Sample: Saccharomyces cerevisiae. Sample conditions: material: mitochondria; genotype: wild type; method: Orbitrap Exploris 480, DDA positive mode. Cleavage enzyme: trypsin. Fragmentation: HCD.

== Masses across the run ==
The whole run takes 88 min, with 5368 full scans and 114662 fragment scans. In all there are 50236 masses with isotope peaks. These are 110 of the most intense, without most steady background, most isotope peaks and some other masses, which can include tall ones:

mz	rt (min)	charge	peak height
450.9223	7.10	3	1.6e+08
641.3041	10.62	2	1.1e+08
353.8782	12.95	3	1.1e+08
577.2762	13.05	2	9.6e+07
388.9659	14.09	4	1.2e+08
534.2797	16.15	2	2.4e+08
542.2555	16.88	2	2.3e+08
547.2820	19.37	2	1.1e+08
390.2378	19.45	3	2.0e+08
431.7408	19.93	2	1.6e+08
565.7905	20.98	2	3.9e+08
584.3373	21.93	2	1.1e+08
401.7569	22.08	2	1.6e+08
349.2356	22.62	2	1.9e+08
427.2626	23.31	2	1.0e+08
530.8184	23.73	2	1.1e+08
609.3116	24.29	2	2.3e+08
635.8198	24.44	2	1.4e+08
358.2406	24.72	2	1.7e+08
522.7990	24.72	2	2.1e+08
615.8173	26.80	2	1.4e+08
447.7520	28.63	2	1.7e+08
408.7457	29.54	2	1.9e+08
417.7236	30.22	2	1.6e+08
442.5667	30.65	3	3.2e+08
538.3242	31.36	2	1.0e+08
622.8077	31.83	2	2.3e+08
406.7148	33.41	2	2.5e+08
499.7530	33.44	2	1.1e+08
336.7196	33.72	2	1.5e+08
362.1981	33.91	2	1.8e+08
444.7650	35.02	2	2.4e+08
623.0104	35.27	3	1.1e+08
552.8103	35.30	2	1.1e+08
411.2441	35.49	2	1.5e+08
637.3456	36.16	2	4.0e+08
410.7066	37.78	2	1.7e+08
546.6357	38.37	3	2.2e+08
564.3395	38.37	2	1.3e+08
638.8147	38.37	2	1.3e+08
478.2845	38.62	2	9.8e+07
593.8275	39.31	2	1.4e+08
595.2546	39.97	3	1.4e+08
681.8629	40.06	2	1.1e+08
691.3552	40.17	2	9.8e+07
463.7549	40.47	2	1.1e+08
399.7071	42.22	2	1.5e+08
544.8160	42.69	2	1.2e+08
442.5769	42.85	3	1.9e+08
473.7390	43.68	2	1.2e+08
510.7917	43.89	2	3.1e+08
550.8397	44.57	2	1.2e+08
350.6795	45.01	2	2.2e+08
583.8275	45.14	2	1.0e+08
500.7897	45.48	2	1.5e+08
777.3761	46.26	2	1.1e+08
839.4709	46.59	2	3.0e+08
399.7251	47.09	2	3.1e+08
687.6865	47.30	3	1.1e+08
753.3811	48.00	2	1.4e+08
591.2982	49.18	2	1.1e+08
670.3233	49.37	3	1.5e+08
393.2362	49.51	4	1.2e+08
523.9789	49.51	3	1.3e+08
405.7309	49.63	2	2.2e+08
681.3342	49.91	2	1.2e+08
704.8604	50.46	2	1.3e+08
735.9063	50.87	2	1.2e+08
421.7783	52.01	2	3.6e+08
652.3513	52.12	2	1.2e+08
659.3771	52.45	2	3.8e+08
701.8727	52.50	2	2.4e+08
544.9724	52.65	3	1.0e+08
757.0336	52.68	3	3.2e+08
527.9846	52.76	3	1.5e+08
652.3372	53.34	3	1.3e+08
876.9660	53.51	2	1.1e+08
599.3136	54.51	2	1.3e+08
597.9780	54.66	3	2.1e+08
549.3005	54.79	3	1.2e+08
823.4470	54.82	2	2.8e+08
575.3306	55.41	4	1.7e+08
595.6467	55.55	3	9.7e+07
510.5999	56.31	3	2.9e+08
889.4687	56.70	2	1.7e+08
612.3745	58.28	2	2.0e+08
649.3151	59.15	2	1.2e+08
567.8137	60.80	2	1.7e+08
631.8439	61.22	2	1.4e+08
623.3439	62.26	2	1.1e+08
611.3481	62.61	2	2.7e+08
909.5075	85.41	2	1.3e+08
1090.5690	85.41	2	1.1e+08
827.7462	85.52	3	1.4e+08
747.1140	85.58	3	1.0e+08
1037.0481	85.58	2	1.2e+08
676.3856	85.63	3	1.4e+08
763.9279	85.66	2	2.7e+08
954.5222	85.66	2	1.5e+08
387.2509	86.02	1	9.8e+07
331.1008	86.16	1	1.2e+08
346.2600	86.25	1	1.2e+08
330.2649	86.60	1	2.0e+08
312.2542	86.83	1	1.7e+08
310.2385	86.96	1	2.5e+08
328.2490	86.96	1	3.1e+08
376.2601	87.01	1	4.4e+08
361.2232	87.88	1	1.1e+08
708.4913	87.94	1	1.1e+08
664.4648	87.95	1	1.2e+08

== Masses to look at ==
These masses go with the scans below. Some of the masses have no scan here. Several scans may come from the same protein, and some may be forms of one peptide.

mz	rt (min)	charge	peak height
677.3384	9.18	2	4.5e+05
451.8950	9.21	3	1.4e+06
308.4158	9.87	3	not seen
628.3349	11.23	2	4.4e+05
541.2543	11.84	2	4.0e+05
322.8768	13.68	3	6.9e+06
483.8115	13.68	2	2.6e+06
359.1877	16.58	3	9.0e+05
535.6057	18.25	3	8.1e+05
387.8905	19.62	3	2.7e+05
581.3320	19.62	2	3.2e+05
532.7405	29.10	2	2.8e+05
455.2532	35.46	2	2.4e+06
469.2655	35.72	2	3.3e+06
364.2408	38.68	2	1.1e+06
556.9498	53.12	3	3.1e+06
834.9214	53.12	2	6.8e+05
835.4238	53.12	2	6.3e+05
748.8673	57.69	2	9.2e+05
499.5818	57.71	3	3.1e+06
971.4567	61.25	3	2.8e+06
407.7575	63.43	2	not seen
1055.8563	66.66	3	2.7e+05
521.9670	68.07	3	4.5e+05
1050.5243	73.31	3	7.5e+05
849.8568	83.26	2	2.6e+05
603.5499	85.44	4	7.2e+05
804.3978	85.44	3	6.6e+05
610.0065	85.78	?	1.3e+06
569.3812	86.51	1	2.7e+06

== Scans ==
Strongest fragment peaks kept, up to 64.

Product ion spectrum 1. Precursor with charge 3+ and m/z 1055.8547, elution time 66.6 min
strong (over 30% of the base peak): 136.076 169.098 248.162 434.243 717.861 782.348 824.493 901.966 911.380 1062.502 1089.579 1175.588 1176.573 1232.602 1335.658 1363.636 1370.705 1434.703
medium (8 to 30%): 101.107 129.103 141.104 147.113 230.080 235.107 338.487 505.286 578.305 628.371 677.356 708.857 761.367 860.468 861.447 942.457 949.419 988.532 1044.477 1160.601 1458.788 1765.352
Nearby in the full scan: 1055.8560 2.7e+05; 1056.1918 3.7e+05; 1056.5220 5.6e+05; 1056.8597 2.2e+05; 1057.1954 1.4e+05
Rank 1: YASYPEHTIIGMPALSPTM[Oxidation]TQGNLAAWTK
Reliability: 0.98
Protein: Dihydrolipoyllysine-residue acetyltransferase component of pyruvate dehydrogenase complex, mitochondrial (LAT1, P12695)
Explained peaks: 1363.636 [b(12)]; 717.861 [y(13)++]; 1434.703 [y(13)]; 1089.579 [y(10)]; 1232.602 [b(11)]; 248.162 [y(2)]; 1175.588 [b(10)]; 434.243 [y(3)]; 1062.502 [b(9)]; 169.098 [PA internal]; 136.076 [Imm-Y]; 901.966 [y(17)++]; 1335.658 [a(12)]; 949.419 [b(8)]; 129.103 [y(1)-H2O]; 708.857 [y(13)-H2O++]; 988.532 [y(9)]; 860.468 [y(8)]; 235.107 [b(2)]; 505.286 [y(4)]; 1044.477 [b(9)-H2O]; 761.367 [y(14)++]; 141.104 [PA-CO internal]; 147.113 [y(1)]; 101.107 [Imm-K]

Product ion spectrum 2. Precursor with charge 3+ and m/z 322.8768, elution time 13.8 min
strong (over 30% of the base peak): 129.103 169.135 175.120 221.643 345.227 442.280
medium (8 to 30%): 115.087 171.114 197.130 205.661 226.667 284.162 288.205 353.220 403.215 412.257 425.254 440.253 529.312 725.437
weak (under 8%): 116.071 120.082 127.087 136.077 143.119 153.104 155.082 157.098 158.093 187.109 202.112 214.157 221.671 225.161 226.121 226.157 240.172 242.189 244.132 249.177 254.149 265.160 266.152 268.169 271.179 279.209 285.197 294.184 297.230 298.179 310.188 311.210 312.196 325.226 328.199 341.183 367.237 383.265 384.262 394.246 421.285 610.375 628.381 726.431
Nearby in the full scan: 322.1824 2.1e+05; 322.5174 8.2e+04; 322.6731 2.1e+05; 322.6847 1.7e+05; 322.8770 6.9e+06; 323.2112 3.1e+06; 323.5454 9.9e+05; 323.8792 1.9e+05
Rank 1: LKPVSPGLR
Reliability: 0.98
Protein: Large ribosomal subunit protein uL2m (RML2, P32611)
Explained peaks: 442.280 [y(4)]; 345.227 [y(3)]; 221.643 [y(4)++]; 169.135 [PV-CO internal]; 175.120 [y(1)]; 284.162 [PVS internal]; 197.130 [PV internal]; 529.312 [y(5)]; 425.254 [y(4)-NH3]; 171.114 [GL internal]; 412.257 [KPVS internal]; 288.205 [y(2)]; 725.437 [y(7)]; 158.093 [y(1)-NH3]; 155.082 [PG internal]; 266.152 [PVS-H2O internal]; 341.183 [VSPG internal]; 628.381 [y(6)]; 242.189 [b(2)]; 143.119 [GL-CO internal]; 328.199 [y(3)-NH3]; 225.161 [b(2)-NH3]; 268.169 [PGL internal]; 421.285 [b(4)-NH3]; 325.226 [KPV internal]; 127.087 [PG-CO internal]; 226.157 [KP internal]; 265.160 [y(5)++]; 271.179 [y(2)-NH3]; 187.109 [VS internal]; 610.375 [y(6)-H2O]

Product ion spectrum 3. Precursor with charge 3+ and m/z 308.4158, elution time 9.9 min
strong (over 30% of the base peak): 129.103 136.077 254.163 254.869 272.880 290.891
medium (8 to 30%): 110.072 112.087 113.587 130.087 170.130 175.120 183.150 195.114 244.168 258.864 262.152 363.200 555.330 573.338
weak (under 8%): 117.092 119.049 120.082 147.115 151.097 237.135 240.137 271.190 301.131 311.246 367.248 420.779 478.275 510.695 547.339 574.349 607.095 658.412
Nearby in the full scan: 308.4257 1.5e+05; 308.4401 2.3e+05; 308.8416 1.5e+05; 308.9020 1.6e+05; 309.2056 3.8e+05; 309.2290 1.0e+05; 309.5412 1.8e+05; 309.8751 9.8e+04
Rank 1: no peptide assigned

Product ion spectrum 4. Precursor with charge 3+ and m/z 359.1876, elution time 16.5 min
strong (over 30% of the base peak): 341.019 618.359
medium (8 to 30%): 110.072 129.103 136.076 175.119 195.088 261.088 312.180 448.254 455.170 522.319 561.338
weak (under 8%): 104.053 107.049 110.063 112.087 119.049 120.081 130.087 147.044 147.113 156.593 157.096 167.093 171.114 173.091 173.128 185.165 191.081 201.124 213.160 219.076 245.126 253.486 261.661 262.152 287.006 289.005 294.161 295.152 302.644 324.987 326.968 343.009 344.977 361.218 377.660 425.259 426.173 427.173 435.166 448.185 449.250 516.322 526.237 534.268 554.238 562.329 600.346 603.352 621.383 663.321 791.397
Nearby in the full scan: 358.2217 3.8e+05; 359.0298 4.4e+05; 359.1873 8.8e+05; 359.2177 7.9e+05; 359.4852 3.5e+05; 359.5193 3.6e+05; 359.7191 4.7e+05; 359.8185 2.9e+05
Rank 1: YN[Ammonia-loss]GHVPLHR
Reliability: 0.70
Protein: Ubiquinone biosynthesis protein COQ4, mitochondrial (COQ4, O13525), if the peptide is right
Explained peaks: 136.076 [Imm-Y]; 110.072 [Imm-H]; 522.319 [y(4)]; 175.119 [y(1)]; 261.088 [b(2)]; 312.180 [y(2)]; 455.170 [b(4)]; 554.238 [b(5)]; 425.259 [y(3)]; 427.173 [a(4)]; 156.593 [y(2)++]; 621.383 [y(5)]; 261.661 [y(4)++]; 295.152 [y(2)-NH3]; 112.087 [Imm-R-NH3]; 253.486 [y(6)+++]

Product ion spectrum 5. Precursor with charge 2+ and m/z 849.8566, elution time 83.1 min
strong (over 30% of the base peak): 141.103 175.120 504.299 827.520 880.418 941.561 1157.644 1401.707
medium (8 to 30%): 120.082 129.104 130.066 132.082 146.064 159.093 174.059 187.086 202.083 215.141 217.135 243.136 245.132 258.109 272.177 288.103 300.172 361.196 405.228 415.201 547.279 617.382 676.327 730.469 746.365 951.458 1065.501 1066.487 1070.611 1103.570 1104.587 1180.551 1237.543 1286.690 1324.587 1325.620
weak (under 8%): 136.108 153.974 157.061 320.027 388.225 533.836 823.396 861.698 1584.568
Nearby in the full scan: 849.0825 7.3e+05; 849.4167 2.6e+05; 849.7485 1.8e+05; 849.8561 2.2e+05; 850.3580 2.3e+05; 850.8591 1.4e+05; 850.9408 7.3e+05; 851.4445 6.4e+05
Rank 1: [Acetyl]-MNSSGDNAGFEWWR
Reliability: 0.99
Protein: Mitochondrial inner membrane protease ATP23 (ATP23, P53722)
Explained peaks: 880.418 [y(6)]; 175.120 [y(1)]; 547.279 [y(3)]; 1237.543 [y(10)]; 1065.501 [y(8)]; 676.327 [y(4)]; 174.059 [b(1)]; 361.196 [y(2)]; 951.458 [y(7)]; 159.093 [Imm-W]; 288.103 [b(2)]; 120.082 [Imm-F]; 1324.587 [y(11)]; 146.064 [a(1)]; 823.396 [y(5)]

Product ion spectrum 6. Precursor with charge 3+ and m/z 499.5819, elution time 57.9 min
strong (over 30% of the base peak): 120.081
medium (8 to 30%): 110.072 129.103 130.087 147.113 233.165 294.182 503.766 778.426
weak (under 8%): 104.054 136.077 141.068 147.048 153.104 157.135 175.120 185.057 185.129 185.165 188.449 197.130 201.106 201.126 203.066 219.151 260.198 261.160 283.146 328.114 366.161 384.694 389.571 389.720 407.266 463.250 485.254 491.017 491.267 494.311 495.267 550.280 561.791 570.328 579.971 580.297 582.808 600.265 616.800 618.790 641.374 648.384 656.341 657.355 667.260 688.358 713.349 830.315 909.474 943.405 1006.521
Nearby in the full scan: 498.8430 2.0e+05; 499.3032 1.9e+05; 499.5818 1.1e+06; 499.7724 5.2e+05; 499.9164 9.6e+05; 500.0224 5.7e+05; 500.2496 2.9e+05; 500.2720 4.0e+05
Rank 1: FIDDPMHAYIFK
Reliability: 0.99
Protein: Ubiquinone biosynthesis protein COQ4, mitochondrial (COQ4, O13525)
Explained peaks: 120.081 [Imm-F]; 233.165 [a(2)]; 129.103 [y(1)-H2O]; 147.113 [y(1)]; 778.426 [y(6)]; 294.182 [y(2)]; 130.087 [y(1)-NH3]; 503.766 [y(8)++]; 110.072 [Imm-H]; 641.374 [y(5)]; 389.720 [y(6)++]; 136.077 [Imm-Y]; 600.265 [PMHAY internal]; 485.254 [HAYI internal]; 909.474 [y(7)]; 1006.521 [y(8)]; 261.160 [b(2)]; 713.349 [PMHAYI internal]; 366.161 [PMH internal]; 618.790 [y(10)++]; 328.114 [DDP internal]; 570.328 [y(4)]; 407.266 [y(3)]; 104.054 [Imm-M]

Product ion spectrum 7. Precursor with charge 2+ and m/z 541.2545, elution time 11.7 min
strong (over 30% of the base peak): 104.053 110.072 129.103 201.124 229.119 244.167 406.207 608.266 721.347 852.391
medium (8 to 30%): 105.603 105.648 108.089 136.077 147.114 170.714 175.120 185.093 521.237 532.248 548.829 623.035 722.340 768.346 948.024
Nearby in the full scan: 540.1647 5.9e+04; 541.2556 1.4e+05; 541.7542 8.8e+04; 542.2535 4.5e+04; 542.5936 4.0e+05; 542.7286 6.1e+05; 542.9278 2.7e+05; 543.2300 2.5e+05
Rank 1: QTMLSDSSGR
Reliability: 0.99
Protein: Ubiquinone biosynthesis protein COQ4, mitochondrial (COQ4, O13525)
Explained peaks: 608.266 [y(6)]; 201.124 [LS internal]; 852.391 [y(8)]; 721.347 [y(7)]; 406.207 [y(4)]; 104.053 [Imm-M]; 175.120 [y(1)]; 521.237 [y(5)]; 532.248 [p-H2O++]

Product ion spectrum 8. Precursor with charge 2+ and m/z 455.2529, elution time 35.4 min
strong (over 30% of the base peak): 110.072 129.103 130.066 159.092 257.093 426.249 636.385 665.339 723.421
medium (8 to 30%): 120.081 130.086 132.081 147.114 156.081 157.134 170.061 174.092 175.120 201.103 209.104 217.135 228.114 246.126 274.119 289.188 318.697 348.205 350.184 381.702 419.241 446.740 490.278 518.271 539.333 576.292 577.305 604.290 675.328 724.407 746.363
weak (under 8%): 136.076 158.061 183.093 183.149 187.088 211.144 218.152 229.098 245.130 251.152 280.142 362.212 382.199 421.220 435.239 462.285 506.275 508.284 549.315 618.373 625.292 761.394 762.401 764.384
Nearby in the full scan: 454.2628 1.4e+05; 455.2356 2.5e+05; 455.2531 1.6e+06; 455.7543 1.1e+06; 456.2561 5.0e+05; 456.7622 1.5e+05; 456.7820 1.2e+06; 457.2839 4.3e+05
Rank 1: WSPLHAAK
Reliability: 0.99
Protein: Large ribosomal subunit protein mL43 (MRPL51, Q06090)
Explained peaks: 159.092 [Imm-W]; 636.385 [y(6)]; 723.421 [y(7)]; 110.072 [Imm-H]; 129.103 [y(1)-H2O]; 426.249 [y(4)]; 446.740 [p-NH3++]; 318.697 [y(6)++]; 147.114 [y(1)]; 246.126 [a(2)]; 130.086 [y(1)-NH3]; 419.241 [PLHA internal]; 348.205 [PLH internal]; 274.119 [b(2)]; 490.278 [PLHAA internal]; 539.333 [y(5)]; 289.188 [y(3)]; 209.104 [HA internal]; 218.152 [y(2)]; 280.142 [HAA internal]; 362.212 [y(7)++]; 183.149 [PL-CO internal]; 382.199 [b(7)++]; 435.239 [SPLH internal]; 211.144 [PL internal]; 251.152 [LH internal]

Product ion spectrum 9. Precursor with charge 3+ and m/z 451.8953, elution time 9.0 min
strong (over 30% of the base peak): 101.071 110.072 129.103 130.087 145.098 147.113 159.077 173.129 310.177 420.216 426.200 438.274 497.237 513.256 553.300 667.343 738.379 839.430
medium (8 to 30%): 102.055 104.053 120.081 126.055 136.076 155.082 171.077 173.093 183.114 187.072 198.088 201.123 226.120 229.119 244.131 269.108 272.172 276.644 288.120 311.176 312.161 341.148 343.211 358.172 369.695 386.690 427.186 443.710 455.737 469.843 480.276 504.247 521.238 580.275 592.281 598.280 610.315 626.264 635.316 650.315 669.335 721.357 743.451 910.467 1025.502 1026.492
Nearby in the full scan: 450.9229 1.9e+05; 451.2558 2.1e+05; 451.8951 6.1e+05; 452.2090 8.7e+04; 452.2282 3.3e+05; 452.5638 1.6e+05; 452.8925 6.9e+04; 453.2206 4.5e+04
Rank 1: QSLN[Deamidated]ATANDKYK
Reliability: 0.99
Protein: Dihydrolipoyllysine-residue acetyltransferase component of pyruvate dehydrogenase complex, mitochondrial (LAT1, P12695)
Explained peaks: 129.103 [y(1)-H2O]; 667.343 [y(5)]; 738.379 [y(6)]; 147.113 [y(1)]; 101.071 [a(1)]; 426.200 [b(4)-H2O]; 839.430 [y(7)]; 173.129 [SL-CO internal]; 497.237 [b(5)-H2O]; 130.087 [y(1)-NH3]; 159.077 [N[Deamidated]A-CO internal]; 420.216 [y(7)++]; 513.256 [y(9)++]; 553.300 [y(4)]; 145.098 [AT-CO internal]; 310.177 [y(2)]; 438.274 [y(3)]; 650.315 [y(5)-NH3]; 173.093 [AT internal]; 187.072 [N[Deamidated]A internal]; 455.737 [y(8)++]; 198.088 [b(2)-H2O]; 504.247 [y(9)-H2O++]; 136.076 [Imm-Y]; 1025.502 [y(9)]; 229.119 [LN[Deamidated] internal]; 311.176 [b(3)-H2O]; 427.186 [b(4)-NH3]; 598.280 [b(6)-H2O]; 201.123 [SL internal]; 244.131 [DK internal]; 910.467 [y(8)]; 721.357 [y(6)-NH3]; 155.082 [AT-H2O internal]; 521.238 [NDKY internal]; 369.695 [y(6)++]; 288.120 [N[Deamidated]AT internal]; 1026.492 [b(10)-H2O]; 183.114 [SL-H2O internal]; 358.172 [NDK internal]

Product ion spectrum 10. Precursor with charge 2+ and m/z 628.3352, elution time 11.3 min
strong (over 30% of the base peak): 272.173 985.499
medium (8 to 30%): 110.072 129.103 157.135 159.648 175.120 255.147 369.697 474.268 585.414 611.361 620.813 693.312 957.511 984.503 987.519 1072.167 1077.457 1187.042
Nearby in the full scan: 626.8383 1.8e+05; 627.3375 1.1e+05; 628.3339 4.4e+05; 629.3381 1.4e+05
Rank 1: ALANTRPMEPR
Reliability: 0.60
Protein: Ubiquinone biosynthesis protein COQ4, mitochondrial (COQ4, O13525), if the peptide is right
Explained peaks: 272.173 [y(2)]; 984.503 [b(9)]; 175.120 [y(1)]; 255.147 [y(2)-NH3]; 157.135 [a(2)]

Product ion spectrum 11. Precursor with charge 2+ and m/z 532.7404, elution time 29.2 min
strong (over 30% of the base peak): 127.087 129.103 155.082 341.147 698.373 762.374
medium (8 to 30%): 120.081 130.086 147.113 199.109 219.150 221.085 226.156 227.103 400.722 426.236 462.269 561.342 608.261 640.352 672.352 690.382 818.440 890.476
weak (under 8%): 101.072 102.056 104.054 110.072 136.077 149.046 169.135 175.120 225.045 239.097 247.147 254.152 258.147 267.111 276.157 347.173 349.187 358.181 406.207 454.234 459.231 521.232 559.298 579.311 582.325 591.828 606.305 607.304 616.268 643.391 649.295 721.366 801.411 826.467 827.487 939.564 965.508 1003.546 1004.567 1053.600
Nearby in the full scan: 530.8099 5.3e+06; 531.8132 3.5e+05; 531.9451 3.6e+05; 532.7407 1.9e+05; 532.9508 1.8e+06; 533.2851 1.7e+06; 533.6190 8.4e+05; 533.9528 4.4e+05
Compared with scan 7, the neutral mass is about 17.03 Da lighter. Recurring here: scan 7's y(1), y(4), y(5) and y(6).
Rank 1: [Gln->pyro-Glu]-QTMLSDSSGR
Reliability: 0.90
Protein: Ubiquinone biosynthesis protein COQ4, mitochondrial (COQ4, O13525)
Explained peaks: 608.261 [y(6)]; 101.072 [Imm-Q]; 175.120 [y(1)]; 406.207 [y(4)]; 104.054 [Imm-M]; 521.232 [y(5)]
Likely co-fragmented peptide: VFQEVISSR (2+, m/z 532.79): 462.269 [y(4)]; 690.382 [y(6)]; 818.440 [y(7)]; 965.508 [y(8)]

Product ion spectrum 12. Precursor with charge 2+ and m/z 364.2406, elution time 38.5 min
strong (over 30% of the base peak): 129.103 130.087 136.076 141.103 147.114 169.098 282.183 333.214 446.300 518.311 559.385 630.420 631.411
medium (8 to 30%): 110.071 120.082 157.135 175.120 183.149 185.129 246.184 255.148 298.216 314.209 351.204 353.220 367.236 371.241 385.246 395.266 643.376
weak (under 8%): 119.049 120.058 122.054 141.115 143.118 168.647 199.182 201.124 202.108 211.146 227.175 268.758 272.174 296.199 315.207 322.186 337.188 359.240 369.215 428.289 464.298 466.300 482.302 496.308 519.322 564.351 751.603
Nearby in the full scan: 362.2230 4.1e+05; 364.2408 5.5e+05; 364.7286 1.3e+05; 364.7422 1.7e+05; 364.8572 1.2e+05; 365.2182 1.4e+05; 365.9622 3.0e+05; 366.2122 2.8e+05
Rank 1: PAILSVK
Reliability: 0.99
Protein: Large ribosomal subunit protein uL2m (RML2, P32611)
Explained peaks: 630.420 [y(6)]; 169.098 [b(2)]; 141.103 [a(2)]; 147.114 [y(1)]; 130.087 [y(1)-NH3]; 559.385 [y(5)]; 333.214 [y(3)]; 129.103 [y(1)-H2O]; 282.183 [b(3)]; 446.300 [y(4)]; 246.184 [y(2)]; 395.266 [b(4)]; 314.209 [ILS internal]; 185.129 [AI internal]; 157.135 [AI-CO internal]; 385.246 [AILS internal]; 298.216 [AIL internal]; 315.207 [y(3)-H2O]; 201.124 [LS internal]; 227.175 [IL internal]; 482.302 [b(5)]; 428.289 [y(4)-H2O]; 296.199 [ILS-H2O internal]; 199.182 [IL-CO internal]

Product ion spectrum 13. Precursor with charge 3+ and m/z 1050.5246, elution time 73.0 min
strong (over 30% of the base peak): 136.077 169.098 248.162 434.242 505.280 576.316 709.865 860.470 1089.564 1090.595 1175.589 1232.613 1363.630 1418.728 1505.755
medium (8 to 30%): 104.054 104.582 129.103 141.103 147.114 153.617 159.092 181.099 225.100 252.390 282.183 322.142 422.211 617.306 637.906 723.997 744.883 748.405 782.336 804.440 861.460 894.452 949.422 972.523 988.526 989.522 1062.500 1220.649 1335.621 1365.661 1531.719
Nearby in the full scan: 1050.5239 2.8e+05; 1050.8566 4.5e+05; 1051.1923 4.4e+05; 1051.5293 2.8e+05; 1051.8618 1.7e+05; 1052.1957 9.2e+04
Relative to scan 1, the neutral mass is about 15.99 Da lighter. Shared peaks include scan 1's b(12), y(1), y(2), y(3), y(4), y(8), y(9) and y(10). Shifted by that mass, divided by the ion's charge: that scan's y(13) to 1418.728, y(13)++ to 709.865.
Rank 1: YASYPEHTIIGMPALSPTMTQGNLAAWTK
Reliability: 0.99
Protein: Dihydrolipoyllysine-residue acetyltransferase component of pyruvate dehydrogenase complex, mitochondrial (LAT1, P12695)
Explained peaks: 1363.630 [b(12)]; 1418.728 [y(13)]; 1175.589 [b(10)]; 169.098 [PA internal]; 1232.613 [b(11)]; 1089.564 [y(10)]; 434.242 [y(3)]; 860.470 [y(8)]; 1505.755 [y(14)]; 709.865 [y(13)++]; 136.077 [Imm-Y]; 248.162 [y(2)]; 505.280 [y(4)]; 576.316 [y(5)]; 1062.500 [b(9)]; 282.183 [PAL internal]; 104.054 [Imm-M]; 147.114 [y(1)]; 141.103 [PA-CO internal]; 989.522 [y(9) isotope]; 1531.719 [b(14)]; 159.092 [Imm-W]; 949.422 [b(8)]; 988.526 [y(9)]; 129.103 [y(1)-H2O]; 322.142 [b(3)]

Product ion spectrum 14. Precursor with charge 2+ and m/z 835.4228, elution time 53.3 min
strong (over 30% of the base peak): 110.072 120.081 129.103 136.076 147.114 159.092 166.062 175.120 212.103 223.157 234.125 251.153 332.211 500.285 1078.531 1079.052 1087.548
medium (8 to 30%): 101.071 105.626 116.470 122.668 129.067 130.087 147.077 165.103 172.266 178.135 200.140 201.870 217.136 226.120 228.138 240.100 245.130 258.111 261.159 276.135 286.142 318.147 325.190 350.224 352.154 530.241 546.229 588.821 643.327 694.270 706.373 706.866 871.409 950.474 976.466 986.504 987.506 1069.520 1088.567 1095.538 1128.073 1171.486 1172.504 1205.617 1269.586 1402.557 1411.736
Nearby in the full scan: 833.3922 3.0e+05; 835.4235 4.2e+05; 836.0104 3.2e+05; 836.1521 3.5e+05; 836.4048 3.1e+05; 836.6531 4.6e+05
Rank 1: EQPNITTEILHMDK at M+1
Reliability: 0.90
Protein: Ubiquinone biosynthesis protein COQ4, mitochondrial (COQ4, O13525)
Explained peaks: 110.072 [Imm-H]; 129.103 [y(1)-H2O]; 147.114 [y(1)]; 1087.548 [y(9)]; 101.071 [Imm-Q]; 1411.736 [y(12)]; 258.111 [b(2)]; 240.100 [b(2)-H2O]; 987.506 [y(8) isotope]; 130.087 [y(1)-NH3]; 706.373 [y(12)++]; 986.504 [y(8)]; 643.327 [y(5)]; 530.241 [y(4)]

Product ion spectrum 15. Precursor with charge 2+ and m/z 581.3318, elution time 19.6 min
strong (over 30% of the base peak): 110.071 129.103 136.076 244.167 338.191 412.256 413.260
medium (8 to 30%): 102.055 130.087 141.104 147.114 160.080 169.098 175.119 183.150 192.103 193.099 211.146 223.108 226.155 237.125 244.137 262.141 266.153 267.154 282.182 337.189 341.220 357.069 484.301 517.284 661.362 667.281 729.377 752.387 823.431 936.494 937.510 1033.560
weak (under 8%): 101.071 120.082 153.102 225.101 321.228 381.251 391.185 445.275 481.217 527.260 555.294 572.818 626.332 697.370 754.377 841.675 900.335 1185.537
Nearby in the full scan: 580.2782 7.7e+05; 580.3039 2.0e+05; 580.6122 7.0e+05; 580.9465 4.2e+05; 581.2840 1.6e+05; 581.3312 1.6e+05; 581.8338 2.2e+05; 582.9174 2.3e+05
Rank 1: KPIAVYVEDK
Reliability: 0.99
Protein: Dihydrolipoyllysine-residue acetyltransferase component of pyruvate dehydrogenase complex, mitochondrial (LAT1, P12695)
Explained peaks: 136.076 [Imm-Y]; 129.103 [y(1)-H2O]; 1033.560 [y(9)]; 147.114 [y(1)]; 823.431 [y(7)]; 102.055 [Imm-E]; 262.141 [y(2)]; 130.087 [y(1)-NH3]; 226.155 [b(2)]; 282.182 [PIA internal]; 752.387 [y(6)]; 517.284 [y(9)++]; 572.818 [p-NH3++]; 391.185 [y(3)]; 381.251 [PIAV internal]; 321.228 [b(3)-H2O]

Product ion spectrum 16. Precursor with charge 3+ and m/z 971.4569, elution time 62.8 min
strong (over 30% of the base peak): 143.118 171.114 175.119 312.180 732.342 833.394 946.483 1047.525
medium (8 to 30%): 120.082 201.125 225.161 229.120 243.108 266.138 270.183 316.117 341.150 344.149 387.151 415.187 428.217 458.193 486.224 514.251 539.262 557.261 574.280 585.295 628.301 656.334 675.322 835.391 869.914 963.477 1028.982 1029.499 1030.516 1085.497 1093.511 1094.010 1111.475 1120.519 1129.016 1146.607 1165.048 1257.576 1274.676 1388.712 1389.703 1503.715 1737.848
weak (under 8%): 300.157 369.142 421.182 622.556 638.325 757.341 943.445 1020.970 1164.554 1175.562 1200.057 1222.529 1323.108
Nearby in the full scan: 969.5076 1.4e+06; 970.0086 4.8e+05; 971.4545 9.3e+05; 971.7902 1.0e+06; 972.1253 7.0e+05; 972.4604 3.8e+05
Rank 1: VAVEDAAAEN[Deamidated]GFSFDNQVTITGTFDHR
Reliability: 0.60
Other contenders: VAVEDAAAENGFSFDN[Deamidated]QVTITGTFDHR, 0.35
Localization is not certain.
Protein: Dihydrolipoyllysine-residue acetyltransferase component of pyruvate dehydrogenase complex, mitochondrial (LAT1, P12695)
Explained peaks, assuming the first: 1047.525 [y(9)]; 833.394 [y(7)]; 171.114 [b(2)]; 312.180 [y(2)]; 732.342 [y(6)]; 143.118 [a(2)]; 946.483 [y(8)]; 175.119 [y(1)]; 1146.607 [y(10)]; 270.183 [b(3)]; 1129.016 [y(20)++]; 1029.499 [y(9)-H2O]; 557.261 [y(4)-NH3]; 344.149 [VED internal]; 229.120 [VE internal]; 1094.010 [y(19)++ isotope]; 415.187 [AVED internal]; 1388.712 [y(12)]; 120.082 [Imm-F]; 1165.048 [y(21)++ isotope]; 316.117 [EDA internal]; 1120.519 [y(20)-NH3++]; 1503.715 [y(13)]; 1028.982 [y(18)++]; 585.295 [b(6)]; 675.322 [y(5)]; 574.280 [y(4)]; 1030.516 [y(9)-NH3]; 1274.676 [y(11)]; 201.125 [VT internal]; 1737.848 [y(15)]; 514.251 [b(5)]; 1257.576 [y(23)++]; 656.334 [b(7)]; 387.151 [EDAA internal]; 243.108 [NQ internal]; 1093.511 [y(19)++]; 300.157 [AVE internal]; 1200.057 [y(22)++]; 1164.554 [y(21)++]; 638.325 [b(7)-H2O]

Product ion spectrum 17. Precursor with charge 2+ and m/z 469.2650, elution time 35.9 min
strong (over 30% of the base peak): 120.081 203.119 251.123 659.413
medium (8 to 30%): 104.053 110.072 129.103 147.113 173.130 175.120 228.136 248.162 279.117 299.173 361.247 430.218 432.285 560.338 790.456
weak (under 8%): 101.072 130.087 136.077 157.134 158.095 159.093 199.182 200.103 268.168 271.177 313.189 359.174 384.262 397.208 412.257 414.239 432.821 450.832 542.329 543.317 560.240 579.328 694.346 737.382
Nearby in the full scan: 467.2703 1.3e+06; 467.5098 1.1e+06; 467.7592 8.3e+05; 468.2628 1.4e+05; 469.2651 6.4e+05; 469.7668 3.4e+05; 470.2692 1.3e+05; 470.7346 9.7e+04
Rank 1: FMVQAITK
Reliability: 0.99
Protein: Mitochondrial inner membrane protease ATP23 (ATP23, P53722)
Explained peaks: 120.081 [Imm-F]; 251.123 [a(2)]; 659.413 [y(6)]; 299.173 [VQA internal]; 129.103 [y(1)-H2O]; 248.162 [y(2)]; 790.456 [y(7)]; 147.113 [y(1)]; 279.117 [b(2)]; 560.338 [y(5)]; 432.285 [y(4)]; 104.053 [Imm-M]; 228.136 [VQ internal]; 361.247 [y(3)]; 430.218 [MVQA internal]; 543.317 [y(5)-NH3]; 130.087 [y(1)-NH3]; 313.189 [QAI internal]; 101.072 [Imm-Q]; 414.239 [QAIT internal]; 542.329 [y(5)-H2O]; 200.103 [QA internal]; 359.174 [MVQ internal]; 412.257 [VQAI internal]

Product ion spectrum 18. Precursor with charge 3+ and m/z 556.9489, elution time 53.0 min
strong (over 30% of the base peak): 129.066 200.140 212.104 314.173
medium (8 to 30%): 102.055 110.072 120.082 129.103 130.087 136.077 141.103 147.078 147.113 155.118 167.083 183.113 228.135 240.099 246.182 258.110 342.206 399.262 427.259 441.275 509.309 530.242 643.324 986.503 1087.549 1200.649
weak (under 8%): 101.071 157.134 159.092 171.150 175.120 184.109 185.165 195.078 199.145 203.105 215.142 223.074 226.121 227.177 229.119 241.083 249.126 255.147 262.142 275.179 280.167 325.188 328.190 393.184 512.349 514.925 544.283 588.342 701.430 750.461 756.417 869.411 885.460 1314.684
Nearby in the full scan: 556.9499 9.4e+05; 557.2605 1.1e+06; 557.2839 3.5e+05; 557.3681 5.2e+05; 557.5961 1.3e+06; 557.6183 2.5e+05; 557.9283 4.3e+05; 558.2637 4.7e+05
Rank 1: EQPNITTEILHMDK
Reliability: 0.99
Protein: Ubiquinone biosynthesis protein COQ4, mitochondrial (COQ4, O13525)
Explained peaks: 147.113 [y(1)]; 102.055 [a(1)]; 129.103 [y(1)-H2O]; 1087.549 [y(9)]; 530.242 [y(4)]; 130.087 [y(1)-NH3]; 240.099 [b(2)-H2O]; 643.324 [y(5)]; 986.503 [y(8)]; 110.072 [Imm-H]; 258.110 [b(2)]; 1200.649 [y(10)]; 393.184 [y(3)]; 756.417 [y(6)]; 544.283 [y(9)++]; 325.188 [PNI internal]; 885.460 [y(7)]; 241.083 [b(2)-NH3]; 262.142 [y(2)]; 101.071 [Imm-Q]; 1314.684 [y(11)]

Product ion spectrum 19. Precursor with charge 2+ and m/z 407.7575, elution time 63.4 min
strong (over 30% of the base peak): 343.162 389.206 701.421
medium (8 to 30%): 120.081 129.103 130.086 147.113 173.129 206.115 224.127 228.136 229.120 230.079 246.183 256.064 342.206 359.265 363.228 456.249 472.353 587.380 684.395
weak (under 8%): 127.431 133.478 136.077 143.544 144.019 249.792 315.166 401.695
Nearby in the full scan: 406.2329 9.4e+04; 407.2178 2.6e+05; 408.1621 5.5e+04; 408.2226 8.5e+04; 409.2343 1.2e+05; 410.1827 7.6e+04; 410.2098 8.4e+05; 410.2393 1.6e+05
Rank 1: INDLLVK
Reliability: 0.99
Protein: Dihydrolipoyllysine-residue acetyltransferase component of pyruvate dehydrogenase complex, mitochondrial (LAT1, P12695) (or a close relative)
Explained peaks: 701.421 [y(6)]; 343.162 [b(3)]; 456.249 [b(4)]; 246.183 [y(2)]; 147.113 [y(1)]; 684.395 [y(6)-NH3]; 587.380 [y(5)]; 359.265 [y(3)]; 230.079 [ND internal]; 130.086 [y(1)-NH3]; 129.103 [y(1)-H2O]; 342.206 [y(6)-H2O++]; 229.120 [DL internal]; 228.136 [b(2)]; 472.353 [y(4)]; 315.166 [a(3)]

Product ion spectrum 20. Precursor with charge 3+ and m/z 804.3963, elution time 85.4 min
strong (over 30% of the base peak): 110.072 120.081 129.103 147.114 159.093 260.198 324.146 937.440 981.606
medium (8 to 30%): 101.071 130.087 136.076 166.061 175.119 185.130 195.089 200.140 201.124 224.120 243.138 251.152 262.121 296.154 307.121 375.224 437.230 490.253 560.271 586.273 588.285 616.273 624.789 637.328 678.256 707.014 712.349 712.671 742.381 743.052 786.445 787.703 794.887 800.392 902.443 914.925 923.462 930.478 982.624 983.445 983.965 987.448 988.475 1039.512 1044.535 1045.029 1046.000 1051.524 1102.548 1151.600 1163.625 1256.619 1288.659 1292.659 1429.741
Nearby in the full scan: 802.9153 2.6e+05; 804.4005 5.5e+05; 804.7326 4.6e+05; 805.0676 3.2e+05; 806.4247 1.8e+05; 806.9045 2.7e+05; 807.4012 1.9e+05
Rank 1: WHLEDTLSHELIHYFDDLK
Reliability: 0.99
Protein: Mitochondrial inner membrane protease ATP23 (ATP23, P53722)
Explained peaks: 324.146 [b(2)]; 110.072 [Imm-H]; 260.198 [y(2)]; 129.103 [y(1)-H2O]; 120.081 [Imm-F]; 937.440 [y(7)]; 147.114 [y(1)]; 159.093 [Imm-W]; 1045.029 [y(17)++ isotope]; 136.076 [Imm-Y]; 800.392 [y(6)]; 624.789 [b(10)++]; 251.152 [HL internal]; 1292.659 [y(10)]; 130.087 [y(1)-NH3]; 1163.625 [y(9)]; 296.154 [a(2)]; 637.328 [y(5)]; 1044.535 [y(17)++]; 914.925 [y(15)-NH3++]; 490.253 [y(4)]; 437.230 [b(3)]; 560.271 [b(9)++]; 1429.741 [y(11)]; 201.124 [LS internal]; 375.224 [y(3)]; 923.462 [y(15)++]

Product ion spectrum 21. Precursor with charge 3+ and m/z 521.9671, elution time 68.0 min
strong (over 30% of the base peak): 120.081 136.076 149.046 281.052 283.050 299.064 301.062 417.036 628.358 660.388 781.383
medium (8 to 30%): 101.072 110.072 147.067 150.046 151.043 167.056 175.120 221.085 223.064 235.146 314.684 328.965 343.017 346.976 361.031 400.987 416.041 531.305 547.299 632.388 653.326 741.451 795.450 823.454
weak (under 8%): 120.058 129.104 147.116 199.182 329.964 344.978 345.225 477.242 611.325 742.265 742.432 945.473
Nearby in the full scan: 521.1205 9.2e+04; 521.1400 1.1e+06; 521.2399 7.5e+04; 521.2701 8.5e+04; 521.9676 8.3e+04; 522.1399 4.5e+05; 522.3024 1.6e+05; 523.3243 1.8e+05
Rank 1: RLYNIYLPWAVR
Reliability: 0.99
Protein: Ubiquinone biosynthesis protein COQ4, mitochondrial (COQ4, O13525)
Explained peaks: 136.076 [Imm-Y]; 628.358 [y(5)]; 660.388 [b(5)]; 823.454 [b(6)]; 547.299 [b(4)]; 175.120 [y(1)]; 632.388 [a(5)]; 531.305 [y(4)]; 314.684 [y(5)++]; 741.451 [y(6)]; 611.325 [y(5)-NH3]; 345.225 [y(3)]

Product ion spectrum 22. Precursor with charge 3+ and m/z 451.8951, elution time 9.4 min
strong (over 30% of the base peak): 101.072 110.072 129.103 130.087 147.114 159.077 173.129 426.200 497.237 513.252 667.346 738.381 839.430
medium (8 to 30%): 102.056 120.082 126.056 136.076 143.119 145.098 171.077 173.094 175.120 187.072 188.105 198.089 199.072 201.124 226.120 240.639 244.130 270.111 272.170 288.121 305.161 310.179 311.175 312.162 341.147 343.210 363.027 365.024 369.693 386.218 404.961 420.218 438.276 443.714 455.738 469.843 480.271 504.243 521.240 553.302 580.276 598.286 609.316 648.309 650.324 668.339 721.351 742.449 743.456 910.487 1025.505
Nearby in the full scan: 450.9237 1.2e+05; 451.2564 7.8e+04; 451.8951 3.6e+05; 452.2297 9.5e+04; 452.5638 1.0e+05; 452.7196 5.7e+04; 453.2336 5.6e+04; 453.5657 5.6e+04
Same precursor as scan 9 and at about the same time. Recurring here: scan 9's y(5), y(6), y(6)++, y(7), y(7)++, y(8)++, y(9) and y(9)++.
Rank 1: QSLN[Deamidated]ATANDKYK
Reliability: 0.99
Protein: Dihydrolipoyllysine-residue acetyltransferase component of pyruvate dehydrogenase complex, mitochondrial (LAT1, P12695)
Explained peaks: 129.103 [y(1)-H2O]; 147.114 [y(1)]; 738.381 [y(6)]; 667.346 [y(5)]; 159.077 [N[Deamidated]A-CO internal]; 130.087 [y(1)-NH3]; 839.430 [y(7)]; 173.129 [SL-CO internal]; 513.252 [y(9)++]; 101.072 [a(1)]; 426.200 [b(4)-H2O]; 497.237 [b(5)-H2O]; 136.076 [Imm-Y]; 145.098 [AT-CO internal]; 504.243 [y(9)-H2O++]; 553.302 [y(4)]; 438.276 [y(3)]; 187.072 [N[Deamidated]A internal]; 310.179 [y(2)]; 650.324 [y(5)-NH3]; 173.094 [AT internal]; 198.089 [b(2)-H2O]; 420.218 [y(7)++]; 311.175 [b(3)-H2O]; 369.693 [y(6)++]; 312.162 [b(3)-NH3]; 270.111 [N[Deamidated]AT-H2O internal]; 201.124 [SL internal]; 1025.505 [y(9)]; 598.286 [b(6)-H2O]; 199.072 [b(2)-NH3]; 188.105 [a(2)]; 521.240 [NDKY internal]; 721.351 [y(6)-NH3]; 244.130 [DK internal]; 455.738 [y(8)++]; 288.121 [N[Deamidated]AT internal]

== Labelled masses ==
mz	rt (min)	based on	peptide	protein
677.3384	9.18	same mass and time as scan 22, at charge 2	QSLN[Deamidated]ATANDKYK	LAT1
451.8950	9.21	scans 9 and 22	QSLN[Deamidated]ATANDKYK	LAT1
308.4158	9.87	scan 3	not assigned	-
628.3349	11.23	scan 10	ALANTRPMEPR (uncertain)	COQ4, if the peptide is right
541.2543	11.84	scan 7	QTMLSDSSGR	COQ4
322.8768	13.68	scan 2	LKPVSPGLR	RML2
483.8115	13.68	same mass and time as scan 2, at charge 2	LKPVSPGLR	RML2
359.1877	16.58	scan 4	YN[Ammonia-loss]GHVPLHR (uncertain)	COQ4, if the peptide is right
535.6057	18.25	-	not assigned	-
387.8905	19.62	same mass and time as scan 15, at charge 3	KPIAVYVEDK	LAT1
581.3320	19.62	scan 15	KPIAVYVEDK	LAT1
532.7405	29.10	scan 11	[Gln->pyro-Glu]-QTMLSDSSGR	COQ4
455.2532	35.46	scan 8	WSPLHAAK	MRPL51
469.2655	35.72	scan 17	FMVQAITK	ATP23
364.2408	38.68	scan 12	PAILSVK	RML2
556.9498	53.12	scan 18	EQPNITTEILHMDK	COQ4
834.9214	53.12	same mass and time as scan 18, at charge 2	EQPNITTEILHMDK	COQ4
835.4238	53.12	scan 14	EQPNITTEILHMDK at M+1	COQ4
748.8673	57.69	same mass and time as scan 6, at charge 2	FIDDPMHAYIFK	COQ4
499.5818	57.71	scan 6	FIDDPMHAYIFK	COQ4
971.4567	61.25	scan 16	VAVEDAAAEN[Deamidated]GFSFDNQVTITGTFDHR (site uncertain)	LAT1
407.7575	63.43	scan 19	INDLLVK	LAT1 (or a close relative)
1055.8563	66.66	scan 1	YASYPEHTIIGMPALSPTM[Oxidation]TQGNLAAWTK	LAT1
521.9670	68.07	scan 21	RLYNIYLPWAVR	COQ4
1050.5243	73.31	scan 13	YASYPEHTIIGMPALSPTMTQGNLAAWTK	LAT1
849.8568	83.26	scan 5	[Acetyl]-MNSSGDNAGFEWWR	ATP23
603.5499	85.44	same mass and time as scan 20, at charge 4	WHLEDTLSHELIHYFDDLK	ATP23
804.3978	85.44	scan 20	WHLEDTLSHELIHYFDDLK	ATP23
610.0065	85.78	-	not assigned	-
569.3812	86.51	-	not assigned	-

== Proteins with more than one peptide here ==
- Scans 1, 9, 13, 15, 16, 19 and 22: 5 peptides of Dihydrolipoyllysine-residue acetyltransferase component of pyruvate dehydrogenase complex, mitochondrial (LAT1, P12695). These scans cover residues 28-56, 104-113, 293-304, 307-313 and 430-456 of its 482 residues. 1 of the peptides could also come from a close relative.
- Scans 2 and 12: 2 peptides of Large ribosomal subunit protein uL2m (RML2, P32611). These scans cover residues 96-104 and 227-233 of its 393 residues.
- Scans 5, 17 and 20: 3 peptides of Mitochondrial inner membrane protease ATP23 (ATP23, P53722). These scans cover residues 1-14, 65-72 and 116-134 of its 227 residues.
- Scans 6, 7, 11, 14, 18 and 21: 4 peptides of Ubiquinone biosynthesis protein COQ4, mitochondrial (COQ4, O13525). These scans cover residues 134-143, 148-161, 193-204 and 260-271 of its 335 residues. Scans 4 and 10 may belong here too.